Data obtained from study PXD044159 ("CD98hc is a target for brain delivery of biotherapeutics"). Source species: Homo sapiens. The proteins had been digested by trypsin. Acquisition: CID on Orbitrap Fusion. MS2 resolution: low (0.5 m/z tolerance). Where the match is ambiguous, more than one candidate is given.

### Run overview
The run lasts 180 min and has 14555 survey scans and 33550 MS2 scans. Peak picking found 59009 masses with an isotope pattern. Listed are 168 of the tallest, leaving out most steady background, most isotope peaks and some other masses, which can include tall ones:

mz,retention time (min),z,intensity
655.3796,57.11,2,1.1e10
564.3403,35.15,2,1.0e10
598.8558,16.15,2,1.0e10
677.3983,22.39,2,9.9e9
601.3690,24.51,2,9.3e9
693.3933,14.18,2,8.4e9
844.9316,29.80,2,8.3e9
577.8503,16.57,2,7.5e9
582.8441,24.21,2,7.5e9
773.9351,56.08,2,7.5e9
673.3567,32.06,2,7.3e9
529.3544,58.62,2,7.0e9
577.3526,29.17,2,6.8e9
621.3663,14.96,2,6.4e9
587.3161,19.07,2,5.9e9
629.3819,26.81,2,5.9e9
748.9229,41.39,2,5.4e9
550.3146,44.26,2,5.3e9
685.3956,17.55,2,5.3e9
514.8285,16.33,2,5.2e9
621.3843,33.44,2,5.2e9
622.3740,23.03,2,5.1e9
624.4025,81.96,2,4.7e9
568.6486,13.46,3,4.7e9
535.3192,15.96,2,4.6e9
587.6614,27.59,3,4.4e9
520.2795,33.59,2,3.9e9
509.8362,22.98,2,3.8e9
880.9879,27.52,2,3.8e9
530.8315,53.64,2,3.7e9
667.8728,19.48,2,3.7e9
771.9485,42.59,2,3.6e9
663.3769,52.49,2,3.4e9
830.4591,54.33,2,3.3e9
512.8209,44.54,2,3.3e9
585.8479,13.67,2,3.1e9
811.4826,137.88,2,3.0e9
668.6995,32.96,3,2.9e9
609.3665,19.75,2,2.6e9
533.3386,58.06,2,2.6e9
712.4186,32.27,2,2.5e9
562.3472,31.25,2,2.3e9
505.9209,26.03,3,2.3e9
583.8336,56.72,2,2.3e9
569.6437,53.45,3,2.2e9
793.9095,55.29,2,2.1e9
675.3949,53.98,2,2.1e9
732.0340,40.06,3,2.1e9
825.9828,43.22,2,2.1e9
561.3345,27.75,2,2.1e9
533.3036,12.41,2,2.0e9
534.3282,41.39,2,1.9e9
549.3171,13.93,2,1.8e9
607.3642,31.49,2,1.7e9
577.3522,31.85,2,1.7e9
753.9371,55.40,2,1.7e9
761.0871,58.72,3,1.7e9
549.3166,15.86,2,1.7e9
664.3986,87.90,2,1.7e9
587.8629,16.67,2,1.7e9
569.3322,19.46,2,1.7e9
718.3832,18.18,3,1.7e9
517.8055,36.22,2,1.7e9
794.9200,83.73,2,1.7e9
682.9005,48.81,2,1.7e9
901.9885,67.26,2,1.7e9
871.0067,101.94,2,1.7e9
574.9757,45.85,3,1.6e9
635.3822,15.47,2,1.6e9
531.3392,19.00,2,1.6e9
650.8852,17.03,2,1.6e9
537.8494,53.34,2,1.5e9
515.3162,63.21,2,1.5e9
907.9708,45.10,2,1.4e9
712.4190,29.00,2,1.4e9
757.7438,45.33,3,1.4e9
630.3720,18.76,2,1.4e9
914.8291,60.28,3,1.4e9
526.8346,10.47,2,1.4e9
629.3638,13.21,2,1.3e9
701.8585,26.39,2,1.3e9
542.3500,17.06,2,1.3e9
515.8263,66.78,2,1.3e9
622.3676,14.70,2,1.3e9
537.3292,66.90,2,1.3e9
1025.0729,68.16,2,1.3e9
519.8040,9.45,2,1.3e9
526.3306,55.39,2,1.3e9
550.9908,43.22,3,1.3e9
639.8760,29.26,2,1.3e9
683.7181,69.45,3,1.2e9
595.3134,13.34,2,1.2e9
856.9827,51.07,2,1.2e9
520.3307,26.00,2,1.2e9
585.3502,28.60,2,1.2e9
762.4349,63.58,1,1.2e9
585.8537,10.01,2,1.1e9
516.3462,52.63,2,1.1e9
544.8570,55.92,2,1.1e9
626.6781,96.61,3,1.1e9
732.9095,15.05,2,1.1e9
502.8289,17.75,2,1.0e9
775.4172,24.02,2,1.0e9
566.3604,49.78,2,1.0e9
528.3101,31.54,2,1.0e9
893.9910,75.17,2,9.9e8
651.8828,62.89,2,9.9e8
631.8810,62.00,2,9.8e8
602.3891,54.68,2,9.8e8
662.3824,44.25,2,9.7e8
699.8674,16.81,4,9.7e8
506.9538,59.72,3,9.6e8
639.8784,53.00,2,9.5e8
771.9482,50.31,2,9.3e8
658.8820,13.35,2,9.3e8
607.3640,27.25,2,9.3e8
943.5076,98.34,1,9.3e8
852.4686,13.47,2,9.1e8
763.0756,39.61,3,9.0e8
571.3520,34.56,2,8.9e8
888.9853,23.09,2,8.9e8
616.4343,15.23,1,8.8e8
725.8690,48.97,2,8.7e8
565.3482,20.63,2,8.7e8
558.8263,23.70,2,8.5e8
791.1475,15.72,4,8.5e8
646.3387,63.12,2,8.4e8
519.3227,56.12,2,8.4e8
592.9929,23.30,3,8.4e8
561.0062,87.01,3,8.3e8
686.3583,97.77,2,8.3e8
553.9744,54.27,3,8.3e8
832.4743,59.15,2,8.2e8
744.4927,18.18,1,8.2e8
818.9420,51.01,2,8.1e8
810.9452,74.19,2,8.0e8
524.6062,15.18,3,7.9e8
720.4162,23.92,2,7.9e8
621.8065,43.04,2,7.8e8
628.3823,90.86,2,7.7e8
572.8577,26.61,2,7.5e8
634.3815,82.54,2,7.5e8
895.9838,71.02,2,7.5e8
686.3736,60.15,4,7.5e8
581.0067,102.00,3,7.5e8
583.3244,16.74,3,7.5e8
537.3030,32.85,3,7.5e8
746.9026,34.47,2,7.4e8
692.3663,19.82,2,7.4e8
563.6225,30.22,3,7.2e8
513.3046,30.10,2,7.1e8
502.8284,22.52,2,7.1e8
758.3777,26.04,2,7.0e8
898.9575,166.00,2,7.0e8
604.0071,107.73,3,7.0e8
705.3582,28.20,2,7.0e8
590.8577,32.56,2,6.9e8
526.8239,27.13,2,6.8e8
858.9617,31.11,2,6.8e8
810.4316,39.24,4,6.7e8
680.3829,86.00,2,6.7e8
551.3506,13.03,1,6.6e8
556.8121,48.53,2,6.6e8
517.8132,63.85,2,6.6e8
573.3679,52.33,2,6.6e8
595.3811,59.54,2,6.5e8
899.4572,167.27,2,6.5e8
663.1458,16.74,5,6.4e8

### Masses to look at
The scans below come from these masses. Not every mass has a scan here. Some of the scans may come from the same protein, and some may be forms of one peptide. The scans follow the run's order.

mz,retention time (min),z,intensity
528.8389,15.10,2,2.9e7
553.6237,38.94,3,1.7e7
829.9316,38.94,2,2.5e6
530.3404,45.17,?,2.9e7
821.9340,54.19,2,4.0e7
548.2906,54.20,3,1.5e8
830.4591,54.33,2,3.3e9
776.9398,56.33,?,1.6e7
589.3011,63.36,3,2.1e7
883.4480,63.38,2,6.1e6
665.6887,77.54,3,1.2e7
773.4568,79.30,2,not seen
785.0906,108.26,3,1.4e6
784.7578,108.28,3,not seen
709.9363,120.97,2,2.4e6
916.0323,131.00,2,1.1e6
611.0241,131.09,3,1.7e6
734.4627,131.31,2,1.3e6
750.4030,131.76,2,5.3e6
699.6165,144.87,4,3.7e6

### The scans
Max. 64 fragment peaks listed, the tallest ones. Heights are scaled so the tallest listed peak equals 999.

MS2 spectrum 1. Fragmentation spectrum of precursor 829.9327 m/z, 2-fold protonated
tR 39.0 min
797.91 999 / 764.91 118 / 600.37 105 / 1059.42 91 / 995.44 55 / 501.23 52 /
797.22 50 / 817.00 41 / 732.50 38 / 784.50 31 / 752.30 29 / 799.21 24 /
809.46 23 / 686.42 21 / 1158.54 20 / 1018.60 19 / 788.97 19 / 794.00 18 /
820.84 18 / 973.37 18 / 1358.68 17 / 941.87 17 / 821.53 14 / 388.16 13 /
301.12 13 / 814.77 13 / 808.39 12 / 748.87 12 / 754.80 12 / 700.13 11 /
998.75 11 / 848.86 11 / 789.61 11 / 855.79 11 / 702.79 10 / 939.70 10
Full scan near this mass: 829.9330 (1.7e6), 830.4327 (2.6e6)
Identified fragments: 686.42 is y5; 1059.42 is y8 +PM[+15.9949]E; 501.23 is b3 +[+229.1629]-ASL; 600.37 is b4 +V; 797.22 is y6-H2O
Assignment: [+229.1629]-ASLVPM[+15.9949]EHC[+57.0215]ITR (prob. 0.90)
Source protein: SPARC-like protein 1 (SPARCL1, Q14515)

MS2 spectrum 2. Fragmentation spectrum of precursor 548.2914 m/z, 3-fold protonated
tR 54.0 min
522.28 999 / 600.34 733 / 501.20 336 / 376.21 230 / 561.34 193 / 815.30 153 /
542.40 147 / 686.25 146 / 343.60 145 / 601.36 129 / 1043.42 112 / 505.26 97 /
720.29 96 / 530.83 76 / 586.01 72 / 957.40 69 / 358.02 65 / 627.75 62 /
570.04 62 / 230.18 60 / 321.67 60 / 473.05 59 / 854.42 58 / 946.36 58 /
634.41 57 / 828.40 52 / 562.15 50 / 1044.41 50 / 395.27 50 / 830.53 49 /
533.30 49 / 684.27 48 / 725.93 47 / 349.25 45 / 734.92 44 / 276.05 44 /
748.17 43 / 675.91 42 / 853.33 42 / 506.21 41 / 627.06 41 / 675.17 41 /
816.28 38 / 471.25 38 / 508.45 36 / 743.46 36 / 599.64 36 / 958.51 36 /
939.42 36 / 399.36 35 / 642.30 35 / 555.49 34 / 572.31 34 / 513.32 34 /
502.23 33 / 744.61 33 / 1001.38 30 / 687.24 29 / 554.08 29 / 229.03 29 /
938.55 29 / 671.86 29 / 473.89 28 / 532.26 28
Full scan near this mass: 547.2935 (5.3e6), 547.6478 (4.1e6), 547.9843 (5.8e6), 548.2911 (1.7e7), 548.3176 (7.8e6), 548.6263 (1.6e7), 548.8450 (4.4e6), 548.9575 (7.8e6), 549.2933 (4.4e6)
Compared with scan 1, the neutral mass is about 16.00 Da lighter. Shared peaks include that scan's b3, b4 and y5. Moved by the same mass: scan 1's y8 to 1043.42.
Identified fragments: 276.05 is y2 +TR; 686.25 is y5 +HC[+57.0215]I; 343.60 is y5++; 815.30 is y6 +E; 946.36 is y7 +M; 1043.42 is y8 +P; 522.28 is y8++; 671.86 is y11++ +SLV; 501.20 is b3 +[+229.1629]-ASL; 600.34 is b4 +V; 828.40 is b6 +PM; 957.40 is b7 +E; 627.75 is b9++ +HC[+57.0215]; 684.27 is b10++ +I; 734.92 is b11++ +T; 939.42 is b7-H2O; 542.40 is precursor-H2O+++; 502.23 is b3 isotope; 601.36 is b4 isotope; 687.24 is y5 isotope; 816.28 is y6 isotope; 958.51 is b7 isotope; 1044.41 is y8 isotope
Assignment: [+229.1629]-ASLVPMEHC[+57.0215]ITR (prob. 0.99)
Source protein: SPARC-like protein 1 (SPARCL1, Q14515)

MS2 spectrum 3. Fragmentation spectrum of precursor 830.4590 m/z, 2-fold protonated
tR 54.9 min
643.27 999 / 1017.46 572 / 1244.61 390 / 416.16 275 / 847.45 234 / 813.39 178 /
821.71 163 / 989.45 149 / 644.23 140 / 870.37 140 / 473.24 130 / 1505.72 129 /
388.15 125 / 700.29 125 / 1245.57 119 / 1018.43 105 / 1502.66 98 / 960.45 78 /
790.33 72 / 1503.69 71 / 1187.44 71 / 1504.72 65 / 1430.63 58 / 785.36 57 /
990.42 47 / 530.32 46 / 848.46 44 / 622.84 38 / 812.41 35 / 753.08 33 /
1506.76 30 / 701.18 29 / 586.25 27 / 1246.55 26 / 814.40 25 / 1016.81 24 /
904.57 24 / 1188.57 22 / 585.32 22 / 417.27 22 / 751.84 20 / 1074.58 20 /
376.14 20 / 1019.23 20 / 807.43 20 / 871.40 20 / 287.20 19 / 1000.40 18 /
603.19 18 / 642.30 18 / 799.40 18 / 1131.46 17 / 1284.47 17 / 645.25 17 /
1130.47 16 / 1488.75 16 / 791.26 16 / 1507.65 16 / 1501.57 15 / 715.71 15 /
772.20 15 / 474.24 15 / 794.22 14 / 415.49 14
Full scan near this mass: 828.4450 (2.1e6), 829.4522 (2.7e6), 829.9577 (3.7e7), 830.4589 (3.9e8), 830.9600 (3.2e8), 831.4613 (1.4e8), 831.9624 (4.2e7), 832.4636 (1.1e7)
Identified fragments: none made
Assignment: none found

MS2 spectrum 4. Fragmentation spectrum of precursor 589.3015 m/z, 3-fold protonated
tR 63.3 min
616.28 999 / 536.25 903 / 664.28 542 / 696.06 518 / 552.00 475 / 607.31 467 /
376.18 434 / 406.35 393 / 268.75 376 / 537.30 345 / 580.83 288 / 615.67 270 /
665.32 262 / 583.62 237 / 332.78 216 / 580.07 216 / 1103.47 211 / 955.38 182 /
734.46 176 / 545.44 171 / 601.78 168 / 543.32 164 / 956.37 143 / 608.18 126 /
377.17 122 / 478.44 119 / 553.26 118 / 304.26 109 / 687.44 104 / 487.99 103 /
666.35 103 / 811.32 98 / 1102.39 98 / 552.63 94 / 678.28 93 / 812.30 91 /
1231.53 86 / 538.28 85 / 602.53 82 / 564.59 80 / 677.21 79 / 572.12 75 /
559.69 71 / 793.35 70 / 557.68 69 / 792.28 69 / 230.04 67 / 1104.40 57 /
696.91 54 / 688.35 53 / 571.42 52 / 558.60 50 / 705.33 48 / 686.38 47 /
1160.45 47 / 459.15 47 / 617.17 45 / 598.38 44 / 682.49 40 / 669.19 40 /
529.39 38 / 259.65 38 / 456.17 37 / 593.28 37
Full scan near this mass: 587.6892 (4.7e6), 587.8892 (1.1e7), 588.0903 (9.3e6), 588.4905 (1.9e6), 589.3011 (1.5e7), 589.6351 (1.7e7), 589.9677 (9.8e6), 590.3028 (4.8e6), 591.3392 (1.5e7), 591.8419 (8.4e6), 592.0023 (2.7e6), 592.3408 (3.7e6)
Identified fragments: 376.18 is y1 +K[+229.1629]; 536.25 is y2 +C[+57.0215]; 268.75 is y2++; 607.31 is y3 +A; 304.26 is y3++; 664.28 is y4 +G; 332.78 is y4++; 811.32 is y5 +F; 406.35 is y5++; 487.99 is y6++ +Y; 545.44 is y7++ +D; 601.78 is y8++ +L; 677.21 is b6; 792.28 is b7 +D; 955.38 is b8 +Y; 478.44 is b8++; 1102.39 is b9 +F; 552.00 is b9++; 580.07 is b10++ +G; 616.28 is b11++ +A; 696.06 is b12++ +C[+57.0215]; 793.35 is y5-H2O; 583.62 is precursor-H2O+++; 377.17 is y1 isotope; 537.30 is y2 isotope; 608.18 is y3 isotope; 665.32 is y4 isotope
Assignment: GHQLQLDYFGAC[+57.0215]K[+229.1629] (prob. 0.99)
Source protein: SPARC-like protein 1 (SPARCL1, Q14515)

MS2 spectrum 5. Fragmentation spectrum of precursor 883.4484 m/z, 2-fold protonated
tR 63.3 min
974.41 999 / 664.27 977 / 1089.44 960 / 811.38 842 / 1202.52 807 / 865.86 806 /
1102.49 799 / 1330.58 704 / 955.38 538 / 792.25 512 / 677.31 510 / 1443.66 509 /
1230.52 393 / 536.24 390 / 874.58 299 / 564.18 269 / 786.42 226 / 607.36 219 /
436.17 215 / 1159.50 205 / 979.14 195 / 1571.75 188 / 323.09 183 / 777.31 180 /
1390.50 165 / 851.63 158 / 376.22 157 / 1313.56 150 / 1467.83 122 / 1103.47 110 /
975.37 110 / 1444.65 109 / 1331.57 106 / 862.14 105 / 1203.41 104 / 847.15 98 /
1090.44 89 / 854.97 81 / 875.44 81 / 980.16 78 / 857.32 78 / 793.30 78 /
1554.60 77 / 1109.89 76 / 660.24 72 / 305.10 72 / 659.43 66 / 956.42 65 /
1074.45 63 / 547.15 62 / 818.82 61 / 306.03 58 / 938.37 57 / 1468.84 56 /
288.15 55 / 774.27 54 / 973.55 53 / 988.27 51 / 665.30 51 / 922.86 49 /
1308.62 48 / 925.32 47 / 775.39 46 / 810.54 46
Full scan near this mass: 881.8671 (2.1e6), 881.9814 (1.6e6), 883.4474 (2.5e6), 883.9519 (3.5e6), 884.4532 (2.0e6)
The same neutral mass as scan 4, at another charge and at about the same time. The peaks in common include scan 4's b7, b8, b9, y1, y2, y3, y4 and y5.
Identified fragments: 376.22 is y1 +K[+229.1629]; 536.24 is y2 +C[+57.0215]; 607.36 is y3 +A; 664.27 is y4 +G; 811.38 is y5 +F; 974.41 is y6 +Y; 1089.44 is y7 +D; 1202.52 is y8 +L; 1330.58 is y9 +Q; 1443.66 is y10 +L; 1571.75 is y11 +Q; 786.42 is y11++; 854.97 is y12++ +H; 323.09 is b3 +GHQ; 436.17 is b4 +L; 564.18 is b5 +Q; 677.31 is b6 +L; 792.25 is b7 +D; 955.38 is b8 +Y; 1102.49 is b9 +F; 1159.50 is b10 +G; 1230.52 is b11 +A; 1390.50 is b12 +C[+57.0215]; 1313.56 is y9-NH3; 777.31 is y11-H2O++; 305.10 is b3-H2O; 547.15 is b5-NH3; 659.43 is b6-H2O; 660.24 is b6-NH3; 774.27 is b7-H2O; 938.37 is b8-NH3; 1074.45 is a9; 874.58 is precursor-H2O++; 665.30 is y4 isotope; 975.37 is y6 isotope; 1090.44 is y7 isotope; 1103.47 is b9 isotope; 1203.41 is y8 isotope; 1331.57 is y9 isotope; 1444.65 is y10 isotope
Assignment: GHQLQLDYFGAC[+57.0215]K[+229.1629] (prob. 0.99)
Source protein: SPARC-like protein 1 (SPARCL1, Q14515)

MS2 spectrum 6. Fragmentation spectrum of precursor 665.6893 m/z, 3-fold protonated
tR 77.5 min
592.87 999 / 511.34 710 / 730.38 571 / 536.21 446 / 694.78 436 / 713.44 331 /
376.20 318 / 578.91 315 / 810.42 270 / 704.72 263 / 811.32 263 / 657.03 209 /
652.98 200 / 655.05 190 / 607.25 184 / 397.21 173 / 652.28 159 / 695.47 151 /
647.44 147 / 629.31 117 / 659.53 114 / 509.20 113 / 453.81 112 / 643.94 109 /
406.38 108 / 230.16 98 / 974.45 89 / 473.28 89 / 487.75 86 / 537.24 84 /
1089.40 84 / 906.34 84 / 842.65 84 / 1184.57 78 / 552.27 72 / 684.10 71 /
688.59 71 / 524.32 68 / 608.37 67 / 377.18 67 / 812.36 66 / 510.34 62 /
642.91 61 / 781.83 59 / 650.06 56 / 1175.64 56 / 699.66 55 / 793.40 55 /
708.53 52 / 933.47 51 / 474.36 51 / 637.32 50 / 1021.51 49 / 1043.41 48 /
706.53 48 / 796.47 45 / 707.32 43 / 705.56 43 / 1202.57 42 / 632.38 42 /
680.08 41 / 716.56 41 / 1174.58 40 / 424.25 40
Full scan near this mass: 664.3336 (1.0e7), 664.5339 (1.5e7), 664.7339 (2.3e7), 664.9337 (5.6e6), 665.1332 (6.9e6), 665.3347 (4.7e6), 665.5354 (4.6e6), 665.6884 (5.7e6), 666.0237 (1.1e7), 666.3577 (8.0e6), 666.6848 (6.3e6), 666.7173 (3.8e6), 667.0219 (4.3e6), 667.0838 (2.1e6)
Compared with scan 4, this peptide measures about 229.16 Da heavier. Recurring here: that scan's y1, y2, y3, y5++ and y6++. Shifted by that mass, divided by the ion's charge: scan 4's b6 to 906.34, b7 to 1021.51, b8 to 1184.57, b8++ to 592.87, b10++ to 694.78.
Identified fragments: 376.20 is y1 +K[+229.1629]; 536.21 is y2 +C[+57.0215]; 607.25 is y3 +A; 406.38 is y5++ +FG; 974.45 is y6 +Y; 487.75 is y6++; 1089.40 is y7 +D; 1202.57 is y8 +L; 424.25 is b2 +[+229.1629]-GH; 552.27 is b3 +Q; 793.40 is b5 +LQ; 397.21 is b5++; 906.34 is b6 +L; 453.81 is b6++; 1021.51 is b7 +D; 511.34 is b7++; 1184.57 is b8 +Y; 592.87 is b8++; 694.78 is b10++ +FG; 730.38 is b11++ +A; 810.42 is b12++ +C[+57.0215]; 713.44 is y10-H2O++; 524.32 is a3; 637.32 is a4; 647.44 is b4-H2O or y4-NH3; 377.18 is y1 isotope; 537.24 is y2 isotope; 608.37 is y3 isotope
Assignment: [+229.1629]-GHQLQLDYFGAC[+57.0215]K[+229.1629] (prob. 0.99)
Source protein: SPARC-like protein 1 (SPARCL1, Q14515)

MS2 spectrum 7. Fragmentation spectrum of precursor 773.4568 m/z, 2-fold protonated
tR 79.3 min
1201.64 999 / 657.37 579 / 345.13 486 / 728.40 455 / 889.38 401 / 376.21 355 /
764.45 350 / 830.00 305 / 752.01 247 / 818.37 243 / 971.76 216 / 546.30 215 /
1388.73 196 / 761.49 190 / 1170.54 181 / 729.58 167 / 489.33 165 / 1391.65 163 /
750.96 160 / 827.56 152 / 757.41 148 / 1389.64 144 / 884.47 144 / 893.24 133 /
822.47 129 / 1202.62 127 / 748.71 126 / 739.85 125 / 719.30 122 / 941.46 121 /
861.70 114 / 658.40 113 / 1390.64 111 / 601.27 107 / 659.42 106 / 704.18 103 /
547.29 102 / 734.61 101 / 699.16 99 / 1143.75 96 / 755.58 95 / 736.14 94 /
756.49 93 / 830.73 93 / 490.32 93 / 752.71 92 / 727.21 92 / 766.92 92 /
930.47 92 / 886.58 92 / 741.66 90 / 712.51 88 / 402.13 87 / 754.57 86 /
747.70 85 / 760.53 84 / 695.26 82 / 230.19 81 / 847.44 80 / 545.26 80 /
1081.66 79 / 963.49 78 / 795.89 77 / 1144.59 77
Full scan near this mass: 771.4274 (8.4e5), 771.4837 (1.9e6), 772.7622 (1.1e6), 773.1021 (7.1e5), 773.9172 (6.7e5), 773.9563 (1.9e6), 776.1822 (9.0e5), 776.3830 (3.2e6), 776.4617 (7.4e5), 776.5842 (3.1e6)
Identified fragments: 376.21 is y1 +K[+229.1629]; 489.33 is y2 +L; 657.37 is y4 +PA; 728.40 is y5 +A; 827.56 is y6 +V; 884.47 is y7 +G; 941.46 is y8 +G; 1201.64 is y10 +PY; 601.27 is y10++; 345.13 is b1 +[+229.1629]-D; 719.30 is b5; 818.37 is b6 +V; 889.38 is b7 +A; 1170.54 is b10 +PAL; 764.45 is precursor-H2O++; 658.40 is y4 isotope; 729.58 is y5 isotope; 1202.62 is y10 isotope
Assignment: [+229.1629]-DPYGGVAPALK[+229.1629] (prob. 0.99)
Source protein: Butyrophilin subfamily 2 member A1 (BTN2A1, Q7KYR7)

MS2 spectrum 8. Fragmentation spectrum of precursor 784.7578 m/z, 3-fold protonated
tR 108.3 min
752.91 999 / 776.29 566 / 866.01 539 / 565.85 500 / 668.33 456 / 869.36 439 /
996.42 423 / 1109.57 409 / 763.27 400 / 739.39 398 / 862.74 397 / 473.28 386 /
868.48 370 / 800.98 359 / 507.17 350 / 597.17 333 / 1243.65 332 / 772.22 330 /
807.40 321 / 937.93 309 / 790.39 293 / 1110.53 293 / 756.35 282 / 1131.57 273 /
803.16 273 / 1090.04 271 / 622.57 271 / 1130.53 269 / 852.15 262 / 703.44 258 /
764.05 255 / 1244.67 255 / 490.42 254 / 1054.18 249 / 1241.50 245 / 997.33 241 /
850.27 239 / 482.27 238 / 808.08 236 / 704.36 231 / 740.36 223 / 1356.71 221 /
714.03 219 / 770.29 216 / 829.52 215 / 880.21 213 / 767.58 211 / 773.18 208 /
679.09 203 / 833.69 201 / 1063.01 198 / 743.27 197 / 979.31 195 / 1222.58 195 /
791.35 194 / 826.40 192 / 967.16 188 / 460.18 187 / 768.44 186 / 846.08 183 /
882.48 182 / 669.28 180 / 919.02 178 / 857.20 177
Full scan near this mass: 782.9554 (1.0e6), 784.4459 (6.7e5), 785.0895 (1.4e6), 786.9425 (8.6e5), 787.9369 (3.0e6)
Identified fragments: 482.27 is y4; 597.17 is y5 +D; 668.33 is y6 +A; 739.39 is y7 +A; 868.48 is y8 +E; 996.42 is y9 +Q; 1109.57 is y10 +L; 1222.58 is y11 +I; 703.44 is b4; 790.39 is b5 +S; 1130.53 is b9; 1243.65 is b10 +I; 622.57 is b10++; 1356.71 is b11 +L; 679.09 is b11++; 807.40 is b13++ +QE; 1054.18 is b18++; 1090.04 is b19++ +A; 869.36 is b15-H2O++ or b6-H2O; 669.28 is y6 isotope; 740.36 is y7 isotope; 791.35 is b5 isotope; 997.33 is y9 isotope; 1110.53 is y10 isotope; 1244.67 is b10 isotope
Assignment: [+229.1629]-TMIQSPSGVILQEAADVHAR (prob. 0.99)
Source protein: Desmoplakin (DSP, P15924)

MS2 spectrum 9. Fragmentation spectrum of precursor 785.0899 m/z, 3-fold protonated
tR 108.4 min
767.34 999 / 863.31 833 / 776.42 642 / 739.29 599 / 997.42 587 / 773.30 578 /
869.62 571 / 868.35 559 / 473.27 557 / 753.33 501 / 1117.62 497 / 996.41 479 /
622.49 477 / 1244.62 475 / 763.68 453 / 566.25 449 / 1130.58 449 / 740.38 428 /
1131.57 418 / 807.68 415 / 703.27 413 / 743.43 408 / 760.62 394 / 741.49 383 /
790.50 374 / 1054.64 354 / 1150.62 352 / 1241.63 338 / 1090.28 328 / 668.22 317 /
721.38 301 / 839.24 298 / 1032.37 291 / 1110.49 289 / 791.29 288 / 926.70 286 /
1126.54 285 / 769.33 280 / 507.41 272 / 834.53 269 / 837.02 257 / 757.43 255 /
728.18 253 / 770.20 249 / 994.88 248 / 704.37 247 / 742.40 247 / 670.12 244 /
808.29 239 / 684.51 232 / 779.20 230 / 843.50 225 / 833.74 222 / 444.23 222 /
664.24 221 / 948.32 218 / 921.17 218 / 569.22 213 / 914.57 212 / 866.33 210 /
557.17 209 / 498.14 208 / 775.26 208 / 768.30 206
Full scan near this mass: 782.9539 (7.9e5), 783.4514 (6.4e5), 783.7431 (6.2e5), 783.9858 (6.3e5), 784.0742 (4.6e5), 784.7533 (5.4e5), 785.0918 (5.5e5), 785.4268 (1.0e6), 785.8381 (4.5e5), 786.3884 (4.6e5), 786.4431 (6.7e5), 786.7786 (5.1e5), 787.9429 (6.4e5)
Compared with scan 8, the neutral mass is about 1.00 Da heavier. The peaks in common include that scan's b18++, b19++, y6, y7, y8 and y9.
Identified fragments: 668.22 is y6; 739.29 is y7 +A; 868.35 is y8 +E; 996.41 is y9 +Q; 1032.37 is b8; 1244.62 is b10 +VI; 743.43 is b12++ +LQ; 843.50 is b14++ +EA; 1054.64 is b18++; 1090.28 is b19++ +A; 444.23 is b2-H2O; 834.53 is b14-H2O++; 779.20 is precursor-H2O+++
Assignment: [+229.1629]-TMIQ[+0.9840]SPSGVILQEAADVHAR (prob. 0.60) or [+229.1629]-TMIQSPSGVILQ[+0.9840]EAADVHAR (prob. 0.20) or anything else (prob. 0.20)
Localization is not certain.
Source protein: Desmoplakin (DSP, P15924), if the peptide is right

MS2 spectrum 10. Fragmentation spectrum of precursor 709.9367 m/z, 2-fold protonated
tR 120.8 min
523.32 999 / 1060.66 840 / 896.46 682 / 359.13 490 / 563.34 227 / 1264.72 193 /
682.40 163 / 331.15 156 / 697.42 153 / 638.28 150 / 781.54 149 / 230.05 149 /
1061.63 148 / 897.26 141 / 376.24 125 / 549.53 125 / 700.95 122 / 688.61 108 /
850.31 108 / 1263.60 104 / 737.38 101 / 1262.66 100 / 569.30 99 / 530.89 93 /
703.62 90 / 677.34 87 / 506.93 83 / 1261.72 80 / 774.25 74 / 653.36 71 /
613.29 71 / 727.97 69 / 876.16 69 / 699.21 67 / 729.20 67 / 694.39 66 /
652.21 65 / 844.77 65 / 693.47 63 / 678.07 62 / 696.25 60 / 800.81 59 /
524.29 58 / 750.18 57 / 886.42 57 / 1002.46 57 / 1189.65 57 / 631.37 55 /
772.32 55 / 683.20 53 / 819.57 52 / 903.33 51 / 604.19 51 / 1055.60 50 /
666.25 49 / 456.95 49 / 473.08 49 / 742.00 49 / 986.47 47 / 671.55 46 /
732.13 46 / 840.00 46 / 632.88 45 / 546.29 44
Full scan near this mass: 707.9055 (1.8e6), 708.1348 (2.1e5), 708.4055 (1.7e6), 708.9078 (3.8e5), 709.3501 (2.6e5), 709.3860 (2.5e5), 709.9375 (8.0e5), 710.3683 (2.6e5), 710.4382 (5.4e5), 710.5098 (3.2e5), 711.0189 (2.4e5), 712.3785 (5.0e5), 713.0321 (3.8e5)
Identified fragments: 376.24 is y1 +K[+229.1629]; 523.32 is y2 +F; 638.28 is y3 +D; 737.38 is y4 +V; 1060.66 is y7 +PIL; 530.89 is y7++; 359.13 is b1 +[+229.1629]-E; 569.30 is b3 +PI; 682.40 is b4 +L; 781.54 is b5 +V; 896.46 is b6 +D; 331.15 is a1; 700.95 is precursor-H2O++; 524.29 is y2 isotope; 1061.63 is y7 isotope
Assignment: [+229.1629]-EPILVDFK[+229.1629] (prob. 0.99)
Source protein: Protein SON (SON, P18583)

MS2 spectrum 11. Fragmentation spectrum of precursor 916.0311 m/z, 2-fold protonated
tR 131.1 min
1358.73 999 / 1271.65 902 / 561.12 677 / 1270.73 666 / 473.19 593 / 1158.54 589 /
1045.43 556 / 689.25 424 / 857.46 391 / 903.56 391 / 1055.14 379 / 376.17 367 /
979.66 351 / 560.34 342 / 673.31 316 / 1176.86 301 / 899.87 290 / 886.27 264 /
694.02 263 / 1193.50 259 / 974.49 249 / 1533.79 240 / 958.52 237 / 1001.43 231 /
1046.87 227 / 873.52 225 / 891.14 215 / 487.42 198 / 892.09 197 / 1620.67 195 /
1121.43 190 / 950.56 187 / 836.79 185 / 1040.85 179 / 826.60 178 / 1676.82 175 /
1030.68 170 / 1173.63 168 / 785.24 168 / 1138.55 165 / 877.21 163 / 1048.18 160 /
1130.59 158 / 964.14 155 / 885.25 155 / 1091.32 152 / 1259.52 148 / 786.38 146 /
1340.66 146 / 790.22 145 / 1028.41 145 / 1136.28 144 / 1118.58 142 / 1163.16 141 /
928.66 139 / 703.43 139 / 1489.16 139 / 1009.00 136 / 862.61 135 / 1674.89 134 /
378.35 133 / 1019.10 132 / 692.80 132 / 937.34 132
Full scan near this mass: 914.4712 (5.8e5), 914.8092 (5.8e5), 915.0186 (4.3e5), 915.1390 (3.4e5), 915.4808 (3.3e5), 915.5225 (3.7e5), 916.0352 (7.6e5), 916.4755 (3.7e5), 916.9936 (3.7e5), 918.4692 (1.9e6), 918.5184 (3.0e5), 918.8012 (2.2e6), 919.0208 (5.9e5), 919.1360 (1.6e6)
Identified fragments: 376.17 is y1 +K[+229.1629]; 473.19 is y2 +P; 560.34 is y3 +S; 673.31 is y4 +L; 857.46 is y6 +AL; 928.66 is y7 +A; 1270.73 is y10 +QTL; 561.12 is b3 +[+229.1629]-ESD; 689.25 is b4 +Q; 790.22 is b5 +T; 903.56 is b6 +L; 974.49 is b7 +A; 1045.43 is b8 +A; 1158.54 is b9 +L; 1271.65 is b10 +L; 1358.73 is b11 +S; 886.27 is b6-NH3; 1028.41 is b8-NH3; 1340.66 is b11-H2O; 1130.59 is a9
Assignment: [+229.1629]-ESDQTLAALLSPK[+229.1629] (prob. 0.99)
Source protein: Protein SON (SON, P18583)

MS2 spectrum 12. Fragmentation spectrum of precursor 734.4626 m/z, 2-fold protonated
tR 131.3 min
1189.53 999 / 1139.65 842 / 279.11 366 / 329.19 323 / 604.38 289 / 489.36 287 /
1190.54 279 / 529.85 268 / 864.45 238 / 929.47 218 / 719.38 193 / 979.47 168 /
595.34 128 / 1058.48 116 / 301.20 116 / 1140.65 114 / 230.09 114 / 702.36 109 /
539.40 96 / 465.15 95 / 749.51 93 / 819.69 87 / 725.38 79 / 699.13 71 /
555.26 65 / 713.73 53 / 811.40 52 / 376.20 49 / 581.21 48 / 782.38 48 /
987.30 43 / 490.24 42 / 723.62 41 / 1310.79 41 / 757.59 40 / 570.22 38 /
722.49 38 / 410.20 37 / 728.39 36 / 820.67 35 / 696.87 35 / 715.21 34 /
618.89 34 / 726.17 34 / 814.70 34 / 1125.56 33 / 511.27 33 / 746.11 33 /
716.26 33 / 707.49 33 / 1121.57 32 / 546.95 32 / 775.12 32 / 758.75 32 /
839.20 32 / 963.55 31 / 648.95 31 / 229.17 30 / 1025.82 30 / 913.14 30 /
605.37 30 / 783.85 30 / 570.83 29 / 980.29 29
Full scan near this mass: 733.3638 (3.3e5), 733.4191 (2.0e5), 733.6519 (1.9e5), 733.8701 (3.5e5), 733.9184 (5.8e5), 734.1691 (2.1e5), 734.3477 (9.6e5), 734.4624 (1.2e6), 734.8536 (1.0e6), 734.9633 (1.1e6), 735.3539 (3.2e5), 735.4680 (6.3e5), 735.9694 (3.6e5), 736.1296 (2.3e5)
Identified fragments: 376.20 is y1 +K[+229.1629]; 489.36 is y2 +L; 604.38 is y3 +D; 719.38 is y4 +N[+0.9840]; 929.47 is y6 +PI; 465.15 is y6++; 1139.65 is y8 +PL; 329.19 is b1 +[+229.1629]-V; 539.40 is b3 +PL; 749.51 is b5 +PI; 864.45 is b6 +N[+0.9840]; 979.47 is b7 +D; 702.36 is y4-NH3; 1121.57 is y8-H2O; 301.20 is a1; 511.27 is a3; 725.38 is precursor-H2O++; 490.24 is y2 isotope; 605.37 is y3 isotope; 980.29 is b7 isotope; 1140.65 is y8 isotope
Assignment: [+229.1629]-VPLPIN[+0.9840]DLK[+229.1629] (prob. 0.99)
Source protein: Epsilon-sarcoglycan (SGCE, O43556)

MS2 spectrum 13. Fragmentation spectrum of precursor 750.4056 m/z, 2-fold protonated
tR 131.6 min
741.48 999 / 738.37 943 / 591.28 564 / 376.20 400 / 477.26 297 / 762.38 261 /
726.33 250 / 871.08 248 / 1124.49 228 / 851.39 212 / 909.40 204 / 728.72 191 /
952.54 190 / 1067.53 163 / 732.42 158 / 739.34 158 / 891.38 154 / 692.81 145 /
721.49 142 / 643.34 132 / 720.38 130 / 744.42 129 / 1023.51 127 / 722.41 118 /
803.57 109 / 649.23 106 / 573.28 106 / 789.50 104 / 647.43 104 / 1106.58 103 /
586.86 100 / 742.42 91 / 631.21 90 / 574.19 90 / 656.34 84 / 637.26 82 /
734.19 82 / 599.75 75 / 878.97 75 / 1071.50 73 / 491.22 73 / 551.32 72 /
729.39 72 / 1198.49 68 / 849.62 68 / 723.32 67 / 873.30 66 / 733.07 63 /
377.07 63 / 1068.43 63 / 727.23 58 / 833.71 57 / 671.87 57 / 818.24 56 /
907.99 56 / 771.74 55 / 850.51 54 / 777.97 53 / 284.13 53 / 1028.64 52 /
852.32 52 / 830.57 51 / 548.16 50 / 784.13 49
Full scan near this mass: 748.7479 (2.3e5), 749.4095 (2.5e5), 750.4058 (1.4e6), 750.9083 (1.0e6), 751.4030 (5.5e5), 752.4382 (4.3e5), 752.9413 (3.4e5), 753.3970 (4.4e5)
Identified fragments: 376.20 is y1 +K[+229.1629]; 477.26 is y2 +T; 591.28 is y3 +N; 738.37 is y4 +F; 851.39 is y5 +L; 952.54 is y6 +T; 1067.53 is y7 +D; 1198.49 is y8 +M; 599.75 is y8++; 656.34 is y9++ +L; 548.16 is b5; 649.23 is b6 +T; 762.38 is b7 +L; 909.40 is b8 +F; 1023.51 is b9 +N; 1124.49 is b10 +T; 573.28 is y3-H2O; 720.38 is y4-H2O; 647.43 is y9-H2O++; 284.13 is b3-H2O; 631.21 is b6-H2O; 891.38 is b8-H2O; 741.48 is precursor-H2O++; 377.07 is y1 isotope; 739.34 is y4 isotope; 852.32 is y5 isotope; 1068.43 is y7 isotope
Assignment: STLMDTLFNTK[+229.1629] (prob. 0.99)
Source protein: Septin-11 (SEPTIN11, Q9NVA2) (or a close relative)

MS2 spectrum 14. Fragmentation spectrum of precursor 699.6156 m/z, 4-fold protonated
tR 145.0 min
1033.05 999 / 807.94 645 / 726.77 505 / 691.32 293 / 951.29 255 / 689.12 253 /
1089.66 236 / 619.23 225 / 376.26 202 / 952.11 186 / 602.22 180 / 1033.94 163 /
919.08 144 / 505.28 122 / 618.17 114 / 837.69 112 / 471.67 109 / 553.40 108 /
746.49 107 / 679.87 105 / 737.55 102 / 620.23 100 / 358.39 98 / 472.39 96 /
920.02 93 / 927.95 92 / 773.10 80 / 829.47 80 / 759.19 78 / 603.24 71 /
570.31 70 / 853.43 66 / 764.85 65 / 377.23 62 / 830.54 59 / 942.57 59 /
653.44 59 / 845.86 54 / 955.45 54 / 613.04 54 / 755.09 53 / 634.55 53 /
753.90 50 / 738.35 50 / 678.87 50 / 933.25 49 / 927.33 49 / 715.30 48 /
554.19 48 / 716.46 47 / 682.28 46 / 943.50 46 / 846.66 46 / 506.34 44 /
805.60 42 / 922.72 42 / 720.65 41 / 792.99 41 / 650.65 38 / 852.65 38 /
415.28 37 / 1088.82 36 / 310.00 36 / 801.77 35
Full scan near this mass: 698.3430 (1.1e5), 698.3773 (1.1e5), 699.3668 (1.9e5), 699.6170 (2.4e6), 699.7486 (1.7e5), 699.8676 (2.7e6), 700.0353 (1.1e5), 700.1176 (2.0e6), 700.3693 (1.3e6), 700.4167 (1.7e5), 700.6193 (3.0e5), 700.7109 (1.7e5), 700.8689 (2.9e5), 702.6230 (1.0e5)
Identified fragments: 376.26 is y1 +K[+229.1629]; 505.28 is y2 +E; 619.23 is y3 +N; 689.12 is y10++; 845.86 is y13++ +EAN; 927.95 is y14++ +Y; 570.31 is b3 +[+229.1629]-NIL; 829.47 is b5 +MQ; 942.57 is b6 +L; 753.90 is b11++; 951.29 is b15++; 602.22 is y3-NH3; 715.30 is y4-NH3; 679.87 is y10-H2O++; 553.40 is b7++ or b3-NH3; 377.23 is y1 isotope; 506.34 is y2 isotope; 603.24 is y3-NH3 isotope; 620.23 is y3 isotope
Assignment: [+229.1629]-NILMQLYEANSEHAGYLNEK[+229.1629] (prob. 0.99)
Source protein: SPARC-like protein 1 (SPARCL1, Q14515)

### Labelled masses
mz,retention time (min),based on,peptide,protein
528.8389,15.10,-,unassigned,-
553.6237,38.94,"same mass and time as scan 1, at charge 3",[+229.1629]-ASLVPM[+15.9949]EHC[+57.0215]ITR,SPARCL1
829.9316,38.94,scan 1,[+229.1629]-ASLVPM[+15.9949]EHC[+57.0215]ITR,SPARCL1
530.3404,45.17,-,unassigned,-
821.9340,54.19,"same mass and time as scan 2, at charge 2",[+229.1629]-ASLVPMEHC[+57.0215]ITR,SPARCL1
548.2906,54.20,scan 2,[+229.1629]-ASLVPMEHC[+57.0215]ITR,SPARCL1
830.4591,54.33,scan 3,unassigned,-
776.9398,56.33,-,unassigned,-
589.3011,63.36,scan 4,GHQLQLDYFGAC[+57.0215]K[+229.1629],SPARCL1
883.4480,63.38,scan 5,GHQLQLDYFGAC[+57.0215]K[+229.1629],SPARCL1
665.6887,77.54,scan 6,[+229.1629]-GHQLQLDYFGAC[+57.0215]K[+229.1629],SPARCL1
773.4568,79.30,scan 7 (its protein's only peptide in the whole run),[+229.1629]-DPYGGVAPALK[+229.1629],BTN2A1 (rests on one peptide)
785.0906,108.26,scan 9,[+229.1629]-TMIQ[+0.9840]SPSGVILQEAADVHAR (uncertain),"DSP, if the peptide is right"
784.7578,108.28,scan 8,[+229.1629]-TMIQSPSGVILQEAADVHAR,DSP
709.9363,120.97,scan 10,[+229.1629]-EPILVDFK[+229.1629],SON
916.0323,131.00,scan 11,[+229.1629]-ESDQTLAALLSPK[+229.1629],SON
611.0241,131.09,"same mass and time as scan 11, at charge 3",[+229.1629]-ESDQTLAALLSPK[+229.1629],SON
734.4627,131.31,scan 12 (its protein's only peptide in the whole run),[+229.1629]-VPLPIN[+0.9840]DLK[+229.1629],SGCE (rests on one peptide)
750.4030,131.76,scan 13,STLMDTLFNTK[+229.1629],SEPTIN11 (or a close relative)
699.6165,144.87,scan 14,[+229.1629]-NILMQLYEANSEHAGYLNEK[+229.1629],SPARCL1

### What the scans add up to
- Scans 1, 2, 4, 5, 6 and 14: 3 peptides of SPARC-like protein 1 (SPARCL1, Q14515). These scans cover residues 498-510, 533-552 and 618-629 of its 664 residues.
- Scans 10 and 11: 2 peptides of Protein SON (SON, P18583). These scans cover residues 1687-1699 and 2333-2340 of its 2426 residues.